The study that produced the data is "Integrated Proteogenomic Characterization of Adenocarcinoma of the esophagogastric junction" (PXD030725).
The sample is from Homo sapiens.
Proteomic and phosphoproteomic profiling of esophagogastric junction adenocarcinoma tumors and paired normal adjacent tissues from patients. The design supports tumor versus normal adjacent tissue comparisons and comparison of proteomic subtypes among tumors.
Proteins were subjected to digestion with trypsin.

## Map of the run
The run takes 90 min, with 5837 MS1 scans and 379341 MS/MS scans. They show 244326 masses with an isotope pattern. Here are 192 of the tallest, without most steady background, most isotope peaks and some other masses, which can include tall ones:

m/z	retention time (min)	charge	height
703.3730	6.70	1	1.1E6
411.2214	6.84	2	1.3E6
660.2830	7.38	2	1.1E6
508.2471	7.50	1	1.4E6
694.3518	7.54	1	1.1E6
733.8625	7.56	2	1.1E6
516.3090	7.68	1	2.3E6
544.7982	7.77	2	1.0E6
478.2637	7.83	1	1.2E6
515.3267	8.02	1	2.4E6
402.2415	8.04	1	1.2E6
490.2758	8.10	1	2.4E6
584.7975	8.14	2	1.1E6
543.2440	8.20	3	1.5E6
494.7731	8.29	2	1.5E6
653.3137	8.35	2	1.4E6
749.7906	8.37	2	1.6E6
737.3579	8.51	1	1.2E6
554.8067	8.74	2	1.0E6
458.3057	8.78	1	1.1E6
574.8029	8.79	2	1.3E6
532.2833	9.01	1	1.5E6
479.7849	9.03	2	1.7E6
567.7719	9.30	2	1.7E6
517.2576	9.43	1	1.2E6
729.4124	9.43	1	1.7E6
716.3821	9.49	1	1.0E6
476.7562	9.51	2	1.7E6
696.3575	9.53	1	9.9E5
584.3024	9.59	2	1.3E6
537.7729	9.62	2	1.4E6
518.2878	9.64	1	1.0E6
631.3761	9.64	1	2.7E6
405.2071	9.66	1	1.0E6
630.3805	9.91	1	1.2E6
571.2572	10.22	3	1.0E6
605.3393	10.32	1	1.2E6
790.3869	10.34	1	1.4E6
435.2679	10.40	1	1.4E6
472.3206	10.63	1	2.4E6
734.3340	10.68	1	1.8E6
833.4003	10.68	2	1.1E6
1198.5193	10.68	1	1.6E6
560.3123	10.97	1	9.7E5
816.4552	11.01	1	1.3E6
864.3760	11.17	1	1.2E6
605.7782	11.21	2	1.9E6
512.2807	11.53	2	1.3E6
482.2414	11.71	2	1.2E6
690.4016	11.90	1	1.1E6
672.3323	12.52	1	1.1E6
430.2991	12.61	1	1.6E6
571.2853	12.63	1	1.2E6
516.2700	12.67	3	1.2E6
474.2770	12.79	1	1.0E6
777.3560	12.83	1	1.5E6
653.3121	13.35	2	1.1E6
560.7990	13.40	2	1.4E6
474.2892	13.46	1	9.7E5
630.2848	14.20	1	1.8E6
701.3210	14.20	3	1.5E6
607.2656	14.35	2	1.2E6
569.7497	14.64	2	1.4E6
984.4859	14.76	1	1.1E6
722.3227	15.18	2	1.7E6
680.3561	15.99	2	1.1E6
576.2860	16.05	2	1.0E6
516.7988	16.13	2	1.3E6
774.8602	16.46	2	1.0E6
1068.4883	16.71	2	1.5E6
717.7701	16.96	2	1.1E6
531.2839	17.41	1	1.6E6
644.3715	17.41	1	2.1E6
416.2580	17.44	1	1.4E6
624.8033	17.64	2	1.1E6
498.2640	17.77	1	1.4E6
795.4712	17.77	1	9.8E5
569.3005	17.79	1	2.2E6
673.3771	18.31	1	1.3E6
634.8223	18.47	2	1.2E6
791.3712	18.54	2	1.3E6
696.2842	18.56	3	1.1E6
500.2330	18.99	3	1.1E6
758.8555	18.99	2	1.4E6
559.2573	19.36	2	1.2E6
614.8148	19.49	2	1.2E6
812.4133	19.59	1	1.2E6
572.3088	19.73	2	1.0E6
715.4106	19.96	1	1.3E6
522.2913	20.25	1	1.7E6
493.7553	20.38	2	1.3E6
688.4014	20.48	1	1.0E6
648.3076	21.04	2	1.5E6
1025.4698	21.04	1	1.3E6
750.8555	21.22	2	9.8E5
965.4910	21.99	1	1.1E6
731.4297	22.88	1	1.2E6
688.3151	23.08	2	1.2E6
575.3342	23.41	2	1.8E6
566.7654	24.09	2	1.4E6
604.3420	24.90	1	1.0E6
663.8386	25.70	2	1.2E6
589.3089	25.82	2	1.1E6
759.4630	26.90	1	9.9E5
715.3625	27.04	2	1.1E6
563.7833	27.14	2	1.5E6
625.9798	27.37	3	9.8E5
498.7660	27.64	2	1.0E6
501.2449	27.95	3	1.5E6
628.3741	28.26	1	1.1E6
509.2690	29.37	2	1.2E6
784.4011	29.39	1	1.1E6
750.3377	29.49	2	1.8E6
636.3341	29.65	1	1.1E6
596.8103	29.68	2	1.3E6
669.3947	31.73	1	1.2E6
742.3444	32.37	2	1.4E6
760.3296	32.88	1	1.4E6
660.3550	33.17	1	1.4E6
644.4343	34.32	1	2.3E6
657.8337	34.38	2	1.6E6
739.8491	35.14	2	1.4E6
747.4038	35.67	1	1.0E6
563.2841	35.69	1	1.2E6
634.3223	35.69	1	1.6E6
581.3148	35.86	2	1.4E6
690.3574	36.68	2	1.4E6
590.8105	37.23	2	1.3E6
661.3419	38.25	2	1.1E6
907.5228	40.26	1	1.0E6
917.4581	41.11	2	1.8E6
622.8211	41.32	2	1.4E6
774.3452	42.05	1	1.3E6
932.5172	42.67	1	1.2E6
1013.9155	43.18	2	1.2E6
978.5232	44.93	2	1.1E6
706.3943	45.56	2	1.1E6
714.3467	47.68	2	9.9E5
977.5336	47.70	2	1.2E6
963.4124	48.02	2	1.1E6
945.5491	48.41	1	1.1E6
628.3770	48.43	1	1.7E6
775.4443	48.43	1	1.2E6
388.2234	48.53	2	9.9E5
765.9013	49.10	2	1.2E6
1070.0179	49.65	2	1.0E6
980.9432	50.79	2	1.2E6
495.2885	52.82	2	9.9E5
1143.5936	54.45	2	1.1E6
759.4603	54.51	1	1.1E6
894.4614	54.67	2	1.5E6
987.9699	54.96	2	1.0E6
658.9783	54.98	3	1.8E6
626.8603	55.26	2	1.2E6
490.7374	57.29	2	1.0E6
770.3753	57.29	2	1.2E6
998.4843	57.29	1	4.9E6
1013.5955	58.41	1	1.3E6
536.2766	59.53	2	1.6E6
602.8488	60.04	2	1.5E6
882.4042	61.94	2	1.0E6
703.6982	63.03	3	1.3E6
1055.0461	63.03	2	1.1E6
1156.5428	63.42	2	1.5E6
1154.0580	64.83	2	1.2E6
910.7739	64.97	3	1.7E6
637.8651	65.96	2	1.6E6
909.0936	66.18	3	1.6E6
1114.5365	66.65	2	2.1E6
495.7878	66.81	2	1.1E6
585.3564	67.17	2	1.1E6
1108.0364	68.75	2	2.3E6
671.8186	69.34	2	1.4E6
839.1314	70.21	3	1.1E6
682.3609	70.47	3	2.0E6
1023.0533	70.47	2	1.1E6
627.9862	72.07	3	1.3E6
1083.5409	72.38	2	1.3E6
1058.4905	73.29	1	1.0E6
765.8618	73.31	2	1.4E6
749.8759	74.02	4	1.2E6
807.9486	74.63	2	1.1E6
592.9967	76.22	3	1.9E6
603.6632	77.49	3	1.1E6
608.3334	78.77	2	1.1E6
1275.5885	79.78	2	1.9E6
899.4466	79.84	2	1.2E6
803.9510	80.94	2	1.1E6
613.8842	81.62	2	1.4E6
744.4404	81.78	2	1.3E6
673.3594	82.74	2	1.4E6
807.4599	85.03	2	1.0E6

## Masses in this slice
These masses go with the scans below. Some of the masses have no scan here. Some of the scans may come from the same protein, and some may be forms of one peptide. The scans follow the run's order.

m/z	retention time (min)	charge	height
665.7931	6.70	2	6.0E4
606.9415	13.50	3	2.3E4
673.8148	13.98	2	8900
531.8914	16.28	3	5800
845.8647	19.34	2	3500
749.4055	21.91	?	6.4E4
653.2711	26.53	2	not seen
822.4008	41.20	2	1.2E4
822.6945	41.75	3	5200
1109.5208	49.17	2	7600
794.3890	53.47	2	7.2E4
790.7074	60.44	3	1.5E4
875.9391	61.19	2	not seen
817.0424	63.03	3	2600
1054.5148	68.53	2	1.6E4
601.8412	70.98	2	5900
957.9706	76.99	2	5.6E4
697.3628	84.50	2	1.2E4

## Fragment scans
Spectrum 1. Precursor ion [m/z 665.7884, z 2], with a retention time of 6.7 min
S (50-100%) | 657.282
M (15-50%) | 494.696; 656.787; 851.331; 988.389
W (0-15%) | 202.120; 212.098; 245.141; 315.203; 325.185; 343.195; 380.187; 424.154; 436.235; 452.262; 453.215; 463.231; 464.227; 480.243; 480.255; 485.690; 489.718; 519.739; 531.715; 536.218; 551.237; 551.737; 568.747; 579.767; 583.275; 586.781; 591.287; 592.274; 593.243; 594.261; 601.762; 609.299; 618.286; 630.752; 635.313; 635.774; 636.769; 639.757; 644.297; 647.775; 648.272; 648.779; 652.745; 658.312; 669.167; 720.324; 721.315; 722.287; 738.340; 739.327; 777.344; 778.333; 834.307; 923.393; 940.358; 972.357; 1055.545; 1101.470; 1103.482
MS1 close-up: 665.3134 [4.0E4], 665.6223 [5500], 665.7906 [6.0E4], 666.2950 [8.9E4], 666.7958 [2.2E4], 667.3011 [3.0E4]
Fragment matches:
536.218	y4
593.243	y5 +G
722.287	y6 +E
851.331	y7 +E
988.389	y8 +H
494.696	y8^2
1101.470	y9 +I
551.237	y9^2
601.762	y10^2 +T
343.195	b3 +QTI
480.255	b4 +H
609.299	b5 +E
738.340	b6 +E
834.307	y7-NH3
485.690	y8-H2O^2
325.185	b3-H2O
463.231	b4-NH3
591.287	b5-H2O
592.274	b5-NH3
720.324	b6-H2O
721.315	b6-NH3
777.344	b7-H2O
778.333	b7-NH3
202.120	a2
315.203	a3
452.262	a4
656.787	p-H2O^2
657.282	p-NH3^2
551.737	y9^2 13C
Top hit: QTIHEEGC(cam)NSR, 99%
Protein: Gremlin-1 (GREM1, O60565)

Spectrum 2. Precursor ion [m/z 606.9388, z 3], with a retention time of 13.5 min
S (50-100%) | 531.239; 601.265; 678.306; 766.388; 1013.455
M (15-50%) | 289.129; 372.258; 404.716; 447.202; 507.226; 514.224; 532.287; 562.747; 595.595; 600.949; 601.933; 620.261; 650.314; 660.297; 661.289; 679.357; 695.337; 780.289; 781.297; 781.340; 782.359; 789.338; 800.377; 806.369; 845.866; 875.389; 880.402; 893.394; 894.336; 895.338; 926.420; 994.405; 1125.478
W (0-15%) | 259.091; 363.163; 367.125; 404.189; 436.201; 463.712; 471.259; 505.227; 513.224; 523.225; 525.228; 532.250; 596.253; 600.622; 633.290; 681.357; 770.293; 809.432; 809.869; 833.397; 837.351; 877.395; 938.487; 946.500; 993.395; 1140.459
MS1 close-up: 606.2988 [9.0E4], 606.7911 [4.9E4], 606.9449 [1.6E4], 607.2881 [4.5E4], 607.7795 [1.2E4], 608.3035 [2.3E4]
Fragment matches:
372.258	y3 +KPK
532.287	y4 +C(cam)
679.357	y5 +F
766.388	y6 +S
926.420	y7 +C(cam)
463.712	y7^2
1013.455	y8 +S
507.226	y8^2
781.340	y13^2
845.866	y14^2 +E
531.239	b5
678.306	b6 +F
806.369	b7 +Q
893.394	b8 +S
447.202	b8^2
1140.459	b10 +C(cam)S
562.747	y9-NH3^2
837.351	y14-NH3^2
513.224	b5-H2O
660.297	b6-H2O
789.338	b7-NH3
875.389	b8-H2O
650.314	a6
601.265	p-NH3^3
259.091	int EE
289.129	int C(cam)K
363.163	int SFQ
436.201	int FC(cam)K
Top hit: KEEGSFQSC(cam)SFC(cam)KPK, 99%
Protein: Gremlin-1 (GREM1, O60565)
Probable second peptide in the scan: AFVNC(cam)DENSR, 2+, precursor 606.26. Ions: y5 620.261, y6 780.289, y7 894.336, y8 993.395

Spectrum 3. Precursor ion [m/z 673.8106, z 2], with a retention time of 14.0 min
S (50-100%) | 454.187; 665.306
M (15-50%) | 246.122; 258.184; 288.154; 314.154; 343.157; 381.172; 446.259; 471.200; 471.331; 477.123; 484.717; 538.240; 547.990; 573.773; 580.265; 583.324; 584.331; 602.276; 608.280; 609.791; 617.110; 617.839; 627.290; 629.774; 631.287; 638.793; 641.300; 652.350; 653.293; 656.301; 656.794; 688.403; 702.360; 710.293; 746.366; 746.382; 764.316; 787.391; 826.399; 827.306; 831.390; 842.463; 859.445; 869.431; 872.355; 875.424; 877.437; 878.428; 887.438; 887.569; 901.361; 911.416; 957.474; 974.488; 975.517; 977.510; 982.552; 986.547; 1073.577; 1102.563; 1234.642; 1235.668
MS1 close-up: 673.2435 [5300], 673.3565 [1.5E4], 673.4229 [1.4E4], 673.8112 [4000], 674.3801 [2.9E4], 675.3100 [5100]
Fragment matches:
446.259	y4
583.324	y5 +H
746.382	y6 +Y
875.424	y7 +E
974.488	y8 +V
1102.563	y9 +Q
764.316	b6
901.361	b7 +H
957.474	y8-NH3
454.187	b4-H2O
665.306	p-NH3^2
Top hit: EDQVEYHEGLK, 99%
Protein: Dedicator of cytokinesis protein 11 (DOCK11, Q5JSL3)

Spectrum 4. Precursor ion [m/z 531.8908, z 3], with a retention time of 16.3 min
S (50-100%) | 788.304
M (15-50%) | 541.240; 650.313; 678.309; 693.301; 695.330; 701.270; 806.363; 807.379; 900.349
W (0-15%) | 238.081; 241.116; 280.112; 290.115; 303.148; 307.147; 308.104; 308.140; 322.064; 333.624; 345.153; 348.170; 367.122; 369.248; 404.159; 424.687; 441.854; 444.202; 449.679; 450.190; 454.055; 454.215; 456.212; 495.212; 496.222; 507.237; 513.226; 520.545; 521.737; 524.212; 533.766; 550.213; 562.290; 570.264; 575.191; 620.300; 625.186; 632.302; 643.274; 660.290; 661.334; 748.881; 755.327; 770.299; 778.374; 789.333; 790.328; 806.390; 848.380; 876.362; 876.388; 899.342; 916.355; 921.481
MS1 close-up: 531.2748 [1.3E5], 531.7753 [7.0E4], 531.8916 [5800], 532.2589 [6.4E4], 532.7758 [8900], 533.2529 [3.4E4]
Relative to scan 2, this peptide measures about 225.14 Da lighter. Recurring here: scan 2's b6 and b7. Moved by the same mass: that scan's y4 to 307.147 (y2 here), y5 to 454.215 (y3 here), y6 to 541.240 (y4 here), y7 to 701.270 (y5 here), y8 to 788.304 (y6 here).
Fragment matches:
307.147	y2 +C(cam)K
454.215	y3 +F
541.240	y4 +S
701.270	y5 +C(cam)
788.304	y6 +S
916.355	y7 +Q
444.202	b4
678.309	b6 +SF
806.363	b7 +Q
290.115	y2-NH3
524.212	y4-NH3
770.299	y6-H2O
899.342	y7-NH3
449.679	y7-H2O^2
241.116	b2-NH3
513.226	b5-H2O
660.290	b6-H2O
789.333	b7-NH3
876.362	b8-NH3
650.313	a6
778.374	a7
280.112	int FC(cam)-CO
308.104	int FC(cam)
Top hit: KEEGSFQSC(cam)SFC(cam)K, 99%
Protein: Gremlin-1 (GREM1, O60565)

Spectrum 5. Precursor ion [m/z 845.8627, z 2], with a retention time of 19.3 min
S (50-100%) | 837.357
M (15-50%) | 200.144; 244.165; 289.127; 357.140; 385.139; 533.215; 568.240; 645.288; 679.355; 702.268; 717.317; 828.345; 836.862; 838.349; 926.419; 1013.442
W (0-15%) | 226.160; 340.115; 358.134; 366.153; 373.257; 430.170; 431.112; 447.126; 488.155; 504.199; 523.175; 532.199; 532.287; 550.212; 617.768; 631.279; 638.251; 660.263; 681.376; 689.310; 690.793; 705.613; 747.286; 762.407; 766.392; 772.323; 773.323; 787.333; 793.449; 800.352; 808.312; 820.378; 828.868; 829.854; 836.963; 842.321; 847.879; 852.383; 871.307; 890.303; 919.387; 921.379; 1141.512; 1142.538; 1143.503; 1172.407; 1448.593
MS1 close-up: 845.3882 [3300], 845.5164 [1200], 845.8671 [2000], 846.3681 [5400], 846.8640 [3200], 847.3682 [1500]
Against scan 2, this peptide measures about 128.08 Da lighter. Shared peaks include that scan's y4, y5, y6, y7 and y8. Shifted by that mass: scan 2's b6 to 550.212 (b5 here).
Fragment matches:
244.165	y2 +PK
532.287	y4 +C(cam)K
679.355	y5 +F
766.392	y6 +S
926.419	y7 +C(cam)
1013.442	y8 +S
1141.512	y9 +Q
550.212	b5
772.323	y13-H2O^2
385.139	b4-H2O
532.199	b5-H2O
660.263	b6-H2O
747.286	b7-H2O
836.862	p-H2O^2
837.357	p-NH3^2
Top hit: EEGSFQSC(cam)SFC(cam)KPK, 99%
Protein: Gremlin-1 (GREM1, O60565)

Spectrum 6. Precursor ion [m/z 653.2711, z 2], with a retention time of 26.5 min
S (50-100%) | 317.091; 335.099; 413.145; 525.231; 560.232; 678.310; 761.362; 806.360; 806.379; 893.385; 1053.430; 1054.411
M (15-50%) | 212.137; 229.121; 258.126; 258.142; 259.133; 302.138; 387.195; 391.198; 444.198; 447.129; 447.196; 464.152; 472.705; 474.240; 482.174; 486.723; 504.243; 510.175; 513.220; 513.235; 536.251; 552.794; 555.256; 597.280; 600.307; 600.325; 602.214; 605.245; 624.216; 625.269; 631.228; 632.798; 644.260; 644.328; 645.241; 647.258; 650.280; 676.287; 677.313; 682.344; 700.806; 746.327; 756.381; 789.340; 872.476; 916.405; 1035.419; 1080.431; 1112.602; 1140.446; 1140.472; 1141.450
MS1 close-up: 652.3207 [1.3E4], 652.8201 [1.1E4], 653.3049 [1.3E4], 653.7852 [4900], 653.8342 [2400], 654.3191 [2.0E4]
Compared with scan 4, the neutral mass is about 288.12 Da lighter. Shared peaks include scan 4's b4, b6 and b7. Shifted by that mass: that scan's y5 to 413.145 (y3 here).
Fragment matches:
413.145	y3 +C(cam)SF
258.142	b2 +KE
444.198	b4 +EG
678.310	b6 +SF
806.360	b7 +Q
893.385	b8 +S
447.196	b8^2
1053.430	b9 +C(cam)
1140.472	b10 +S
482.174	y4-H2O
513.235	b5-H2O
789.340	b7-NH3
1035.419	b9-H2O
644.260	p-H2O^2
317.091	int SC(cam)S-H2O
335.099	int SC(cam)S
Top hit: KEEGSFQSC(cam)SF, 98%
Protein: Gremlin-1 (GREM1, O60565)

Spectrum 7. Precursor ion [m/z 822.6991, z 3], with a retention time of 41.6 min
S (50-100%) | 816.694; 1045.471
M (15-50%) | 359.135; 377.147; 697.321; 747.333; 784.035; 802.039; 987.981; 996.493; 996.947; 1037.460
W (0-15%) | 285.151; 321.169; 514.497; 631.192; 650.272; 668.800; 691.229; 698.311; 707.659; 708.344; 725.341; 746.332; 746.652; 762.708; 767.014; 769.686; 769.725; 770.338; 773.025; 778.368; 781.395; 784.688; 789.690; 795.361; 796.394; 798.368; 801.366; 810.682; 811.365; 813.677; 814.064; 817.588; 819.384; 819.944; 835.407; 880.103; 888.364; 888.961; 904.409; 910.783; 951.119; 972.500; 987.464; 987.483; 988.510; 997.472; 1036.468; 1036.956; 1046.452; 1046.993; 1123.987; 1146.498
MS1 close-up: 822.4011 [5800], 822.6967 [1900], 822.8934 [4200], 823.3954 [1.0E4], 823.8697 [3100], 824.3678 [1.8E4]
Fragment matches:
321.169	y5^2
668.800	y11^2
996.947	y17^2
1045.471	y18^2 +P
746.332	y19^3 +M(ox)
377.147	b4
888.364	b9
1146.498	b21^2
996.493	y18-H3PO4^2
1036.468	y18-H2O^2
1036.956	y18-NH3^2
359.135	b4-H2O
801.366	p-CH4SO^3
816.694	p-H2O^3
1037.460	y18-NH3^2 13C
Top hit: GTAM(ox)PGEEVLES(ph)SQEALHVTER, 30%; else GTAM(ox)PGEEVLESS(ph)QEALHVTER, 25%
Positional isomers that this scan does not fully resolve.
Protein: Gremlin-1 (GREM1, O60565), if the peptide is right

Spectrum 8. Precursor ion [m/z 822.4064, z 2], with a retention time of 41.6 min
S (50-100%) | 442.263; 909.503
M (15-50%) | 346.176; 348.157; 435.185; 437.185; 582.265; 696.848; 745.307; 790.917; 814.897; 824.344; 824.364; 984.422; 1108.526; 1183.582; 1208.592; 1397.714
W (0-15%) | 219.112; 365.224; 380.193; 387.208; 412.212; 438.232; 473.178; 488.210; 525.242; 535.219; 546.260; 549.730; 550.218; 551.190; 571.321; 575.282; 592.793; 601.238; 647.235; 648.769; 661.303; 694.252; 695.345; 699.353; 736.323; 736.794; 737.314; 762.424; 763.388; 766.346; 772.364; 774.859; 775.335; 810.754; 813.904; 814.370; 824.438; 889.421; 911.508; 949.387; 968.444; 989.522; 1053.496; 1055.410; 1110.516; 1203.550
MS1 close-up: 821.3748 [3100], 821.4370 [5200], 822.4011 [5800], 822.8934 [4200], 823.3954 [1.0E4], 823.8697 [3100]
Fragment matches:
442.263	y4
909.503	y8
1183.582	y10 +NC(cam)
1397.714	y12 +TL
699.353	y12^2
348.157	b3 +M(ox)VT
575.282	b5 +LN
219.112	a2
813.904	p-NH3^2
Top hit: M(ox)VTLNC(cam)PELQPPTK, 50%
Protein: Gremlin-1 (GREM1, O60565), if the peptide is right

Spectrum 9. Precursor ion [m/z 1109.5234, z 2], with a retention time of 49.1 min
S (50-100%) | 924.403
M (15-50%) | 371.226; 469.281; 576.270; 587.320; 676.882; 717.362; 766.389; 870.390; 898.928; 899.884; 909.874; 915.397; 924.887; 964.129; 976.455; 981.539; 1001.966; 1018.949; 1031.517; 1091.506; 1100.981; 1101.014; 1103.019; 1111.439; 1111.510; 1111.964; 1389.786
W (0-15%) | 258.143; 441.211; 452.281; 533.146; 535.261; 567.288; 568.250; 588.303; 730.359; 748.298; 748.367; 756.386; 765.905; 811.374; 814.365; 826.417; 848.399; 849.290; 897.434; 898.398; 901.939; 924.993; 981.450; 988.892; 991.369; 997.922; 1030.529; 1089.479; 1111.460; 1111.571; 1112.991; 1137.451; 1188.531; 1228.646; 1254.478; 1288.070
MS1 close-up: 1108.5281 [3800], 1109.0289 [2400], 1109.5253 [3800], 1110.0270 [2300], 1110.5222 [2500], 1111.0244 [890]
Fragment matches:
576.270	y5
848.399	y8 +GNT
976.455	y9 +Q
1188.531	y11 +PD
811.374	y16^2
924.403	y18^2 +PE
258.143	b3 +GSL
371.226	b4 +I
826.417	b9
1030.529	b11 +GF
915.397	y18-H2O^2
1101.014	p-NH3^2
Top hit: GSLIPEGATGFPDQGNTGENTR, 90%
Protein: Dedicator of cytokinesis protein 11 (DOCK11, Q5JSL3)

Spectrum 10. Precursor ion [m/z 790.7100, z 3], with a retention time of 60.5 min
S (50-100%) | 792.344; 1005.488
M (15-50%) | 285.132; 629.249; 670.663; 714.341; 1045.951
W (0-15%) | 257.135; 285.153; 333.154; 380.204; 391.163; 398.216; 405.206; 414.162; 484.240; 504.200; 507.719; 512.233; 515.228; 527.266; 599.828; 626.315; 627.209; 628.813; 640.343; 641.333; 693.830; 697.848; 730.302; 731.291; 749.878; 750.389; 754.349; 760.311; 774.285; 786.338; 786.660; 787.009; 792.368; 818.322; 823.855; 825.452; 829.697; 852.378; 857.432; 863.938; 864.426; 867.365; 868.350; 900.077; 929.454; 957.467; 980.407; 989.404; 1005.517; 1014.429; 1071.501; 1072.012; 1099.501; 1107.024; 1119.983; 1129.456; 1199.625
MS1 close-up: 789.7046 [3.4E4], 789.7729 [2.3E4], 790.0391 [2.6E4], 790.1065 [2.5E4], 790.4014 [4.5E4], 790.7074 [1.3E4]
Fragment matches:
405.206	y3 +TER
641.333	y5 +HV
825.452	y7 +AL
628.813	y11^2
749.878	y13^2 +LE
863.938	y15^2 +EV
1005.488	y18^2 +PGE
714.341	y19^3 +M
515.228	b6
Top hit: GTAMPGEEVLESSQEALHVTER, 90%
Protein: Gremlin-1 (GREM1, O60565)

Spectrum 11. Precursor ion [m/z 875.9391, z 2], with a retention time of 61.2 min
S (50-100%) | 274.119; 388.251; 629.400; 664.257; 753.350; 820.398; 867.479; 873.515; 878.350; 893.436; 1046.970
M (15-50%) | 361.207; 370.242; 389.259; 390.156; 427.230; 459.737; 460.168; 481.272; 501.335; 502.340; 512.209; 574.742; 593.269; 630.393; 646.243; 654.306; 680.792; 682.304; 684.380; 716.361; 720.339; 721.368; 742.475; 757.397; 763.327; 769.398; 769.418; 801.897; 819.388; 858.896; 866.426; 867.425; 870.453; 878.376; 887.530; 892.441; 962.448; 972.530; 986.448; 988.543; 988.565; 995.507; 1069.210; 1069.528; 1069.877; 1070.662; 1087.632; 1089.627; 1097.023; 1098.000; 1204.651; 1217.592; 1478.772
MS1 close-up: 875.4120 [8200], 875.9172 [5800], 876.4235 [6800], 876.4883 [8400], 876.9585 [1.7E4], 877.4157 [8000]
Fragment matches:
388.251	y3 +QLK
501.335	y4 +L
629.400	y5 +Q
742.475	y6 +I
873.515	y7 +M
988.543	y8 +D
819.388	y14^2
274.119	b2 +LC(cam)
664.257	b6
763.327	b7 +V
878.350	b8 +D
370.242	y3-H2O
646.243	b6-H2O
867.425	p-NH3^2
Top hit: LC(cam)SSTDVDMIQLQLK, 99%
Protein: Dedicator of cytokinesis protein 11 (DOCK11, Q5JSL3)

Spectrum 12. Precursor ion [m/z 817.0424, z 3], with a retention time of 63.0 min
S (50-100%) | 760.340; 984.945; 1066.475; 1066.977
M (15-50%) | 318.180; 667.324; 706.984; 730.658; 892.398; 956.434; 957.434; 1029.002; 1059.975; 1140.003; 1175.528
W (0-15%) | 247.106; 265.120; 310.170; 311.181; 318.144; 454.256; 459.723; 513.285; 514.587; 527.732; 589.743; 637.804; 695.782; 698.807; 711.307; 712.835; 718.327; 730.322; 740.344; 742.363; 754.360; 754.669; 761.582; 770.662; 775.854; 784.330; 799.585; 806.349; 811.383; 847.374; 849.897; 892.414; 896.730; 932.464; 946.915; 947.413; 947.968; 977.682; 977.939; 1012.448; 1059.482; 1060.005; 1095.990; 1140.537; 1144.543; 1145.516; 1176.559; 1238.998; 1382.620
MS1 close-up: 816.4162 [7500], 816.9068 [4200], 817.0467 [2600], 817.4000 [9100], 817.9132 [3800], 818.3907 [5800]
Fragment matches:
310.170	y2 +YK
1144.543	y9
892.414	y14^2
956.434	y15^2 +Q
984.945	y16^2 +G
1066.475	y17^2 +Y
1140.003	y18^2 +F
760.340	y18^3
1175.528	y19^2 +A
318.180	b3 +VAF
1176.559	b10
947.413	y15-H2O^2
811.383	p-NH3^3
1066.977	y17^2 13C
Top hit: VAFYGQSFFEEEDGKEYIYK, 90%
Protein: Dedicator of cytokinesis protein 11 (DOCK11, Q5JSL3)

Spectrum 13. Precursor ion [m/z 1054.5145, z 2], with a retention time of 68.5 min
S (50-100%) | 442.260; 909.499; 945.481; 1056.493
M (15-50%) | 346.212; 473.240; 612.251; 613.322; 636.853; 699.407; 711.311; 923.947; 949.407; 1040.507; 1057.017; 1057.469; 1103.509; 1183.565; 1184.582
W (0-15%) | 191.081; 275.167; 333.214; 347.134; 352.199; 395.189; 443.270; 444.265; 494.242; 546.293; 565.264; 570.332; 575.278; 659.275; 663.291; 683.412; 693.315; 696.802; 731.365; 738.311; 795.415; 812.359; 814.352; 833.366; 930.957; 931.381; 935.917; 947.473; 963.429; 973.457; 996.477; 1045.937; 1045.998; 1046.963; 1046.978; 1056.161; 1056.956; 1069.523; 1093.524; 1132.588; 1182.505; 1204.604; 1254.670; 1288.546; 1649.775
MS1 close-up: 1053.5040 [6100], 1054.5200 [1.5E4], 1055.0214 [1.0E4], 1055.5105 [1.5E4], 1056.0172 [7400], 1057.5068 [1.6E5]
Fragment matches:
442.260	y4
683.412	y6 +LQ
909.499	y8 +PE
1069.523	y9 +C(cam)
1183.565	y10 +N
612.251	b5
711.311	b6 +V
812.359	b7 +T
795.415	y7-NH3
693.315	b6-H2O
1182.505	b10-NH3
1045.998	p-NH3^2
Top hit: FTTMMVTLNC(cam)PELQPPTK, 99%
Protein: Gremlin-1 (GREM1, O60565)

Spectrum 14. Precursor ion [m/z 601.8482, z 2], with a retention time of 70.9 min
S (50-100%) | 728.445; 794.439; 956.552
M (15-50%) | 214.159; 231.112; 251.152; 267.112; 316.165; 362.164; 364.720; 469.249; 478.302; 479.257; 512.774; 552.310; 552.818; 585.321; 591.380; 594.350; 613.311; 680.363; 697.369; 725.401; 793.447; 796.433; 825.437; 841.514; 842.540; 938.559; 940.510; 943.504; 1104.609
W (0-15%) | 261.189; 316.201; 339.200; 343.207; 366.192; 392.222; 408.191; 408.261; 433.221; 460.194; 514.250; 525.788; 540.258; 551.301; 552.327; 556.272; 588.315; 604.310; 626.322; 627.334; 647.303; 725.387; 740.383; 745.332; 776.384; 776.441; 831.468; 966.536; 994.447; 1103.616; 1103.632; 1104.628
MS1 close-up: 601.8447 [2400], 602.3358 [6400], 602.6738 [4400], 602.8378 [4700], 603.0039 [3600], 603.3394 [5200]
Fragment matches:
478.302	y4
591.380	y5 +L
728.445	y6 +H
364.720	y6^2
841.514	y7 +I
956.552	y8 +D
1103.632	y9 +F
552.310	y9^2
362.164	b3 +VFD
725.401	b6 +IHL
796.433	b7 +A
943.504	b8 +F
938.559	y8-H2O
479.257	int DIHL
1104.628	y9 13C
Top hit: VFDIHLAFLK, 99%
Protein: Dedicator of cytokinesis protein 11 (DOCK11, Q5JSL3)

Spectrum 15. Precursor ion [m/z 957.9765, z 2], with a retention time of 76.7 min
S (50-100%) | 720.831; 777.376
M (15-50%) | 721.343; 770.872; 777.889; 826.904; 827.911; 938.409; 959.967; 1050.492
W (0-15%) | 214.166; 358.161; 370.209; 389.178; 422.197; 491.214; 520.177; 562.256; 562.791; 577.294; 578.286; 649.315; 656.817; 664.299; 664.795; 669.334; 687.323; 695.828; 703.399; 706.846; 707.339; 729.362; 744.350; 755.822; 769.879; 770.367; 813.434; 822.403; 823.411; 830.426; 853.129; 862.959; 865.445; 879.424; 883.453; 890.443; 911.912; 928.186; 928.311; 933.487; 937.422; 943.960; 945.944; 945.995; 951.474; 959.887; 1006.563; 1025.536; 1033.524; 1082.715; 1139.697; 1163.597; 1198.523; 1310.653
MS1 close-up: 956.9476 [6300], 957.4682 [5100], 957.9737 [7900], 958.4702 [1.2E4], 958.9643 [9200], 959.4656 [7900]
Fragment matches:
491.214	y4
562.256	y5 +A
937.422	y8 +NNF
1050.492	y9 +I
1163.597	y10 +I
1310.653	y11 +F
865.445	b7
Top hit: FQESLFIINNFANSDR, 65%
Protein: Dedicator of cytokinesis protein 11 (DOCK11, Q5JSL3), if the peptide is right

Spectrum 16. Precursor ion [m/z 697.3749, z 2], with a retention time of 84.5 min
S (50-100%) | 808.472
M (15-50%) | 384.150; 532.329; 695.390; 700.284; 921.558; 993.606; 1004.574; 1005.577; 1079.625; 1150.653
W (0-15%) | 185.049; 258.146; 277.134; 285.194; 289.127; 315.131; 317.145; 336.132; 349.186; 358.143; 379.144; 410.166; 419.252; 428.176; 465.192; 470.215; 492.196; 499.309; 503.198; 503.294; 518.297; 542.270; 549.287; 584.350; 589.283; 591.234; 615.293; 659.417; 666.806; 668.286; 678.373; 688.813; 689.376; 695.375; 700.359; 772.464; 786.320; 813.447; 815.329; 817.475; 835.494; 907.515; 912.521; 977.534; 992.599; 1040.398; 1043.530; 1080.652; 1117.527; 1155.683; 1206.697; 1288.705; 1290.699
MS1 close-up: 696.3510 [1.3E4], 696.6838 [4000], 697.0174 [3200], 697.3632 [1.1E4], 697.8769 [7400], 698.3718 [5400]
Fragment matches:
532.329	y4
695.390	y5 +Y
808.472	y6 +L
921.558	y7 +L
992.599	y8 +A
1079.625	y9 +S
1150.653	y10 +A
315.131	b3 +NEA
678.373	y5-NH3
384.150	b4-H2O
993.606	y8 13C
Top hit: NEASALLYLLMR, 99%
Protein: Dedicator of cytokinesis protein 11 (DOCK11, Q5JSL3)

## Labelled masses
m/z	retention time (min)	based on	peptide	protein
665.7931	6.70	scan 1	QTIHEEGC(cam)NSR	GREM1
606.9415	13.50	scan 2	KEEGSFQSC(cam)SFC(cam)KPK	GREM1
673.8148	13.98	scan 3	EDQVEYHEGLK	DOCK11
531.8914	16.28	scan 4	KEEGSFQSC(cam)SFC(cam)K	GREM1
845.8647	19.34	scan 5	EEGSFQSC(cam)SFC(cam)KPK	GREM1
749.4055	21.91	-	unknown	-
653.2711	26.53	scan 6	KEEGSFQSC(cam)SF	GREM1
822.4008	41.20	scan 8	M(ox)VTLNC(cam)PELQPPTK (uncertain)	GREM1, if the peptide is right
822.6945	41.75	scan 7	GTAM(ox)PGEEVLES(ph)SQEALHVTER (only a guess)	GREM1, if the peptide is right
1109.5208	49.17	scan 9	GSLIPEGATGFPDQGNTGENTR	DOCK11
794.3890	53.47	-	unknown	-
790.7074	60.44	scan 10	GTAMPGEEVLESSQEALHVTER	GREM1
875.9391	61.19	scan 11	LC(cam)SSTDVDMIQLQLK	DOCK11
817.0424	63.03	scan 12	VAFYGQSFFEEEDGKEYIYK	DOCK11
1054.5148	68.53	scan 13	FTTMMVTLNC(cam)PELQPPTK	GREM1
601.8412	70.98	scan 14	VFDIHLAFLK	DOCK11
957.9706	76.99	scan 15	FQESLFIINNFANSDR (uncertain)	DOCK11, if the peptide is right
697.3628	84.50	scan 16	NEASALLYLLMR	DOCK11

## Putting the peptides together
- Scans 1, 2, 4, 5, 6, 10 and 13: 7 peptides of Gremlin-1 (GREM1, O60565). These scans cover residues 65-86, 101-111, 133-147 and 149-166 of its 184 residues. Scans 7 and 8 may belong here too.
- Scans 3, 9, 11, 12, 14 and 16: 6 peptides of Dedicator of cytokinesis protein 11 (DOCK11, Q5JSL3). These scans cover residues 1239-1260, 1436-1445, 1499-1510, 1766-1785, 1932-1946 and 2007-2017 of its 2073 residues. Scan 15 may belong here too.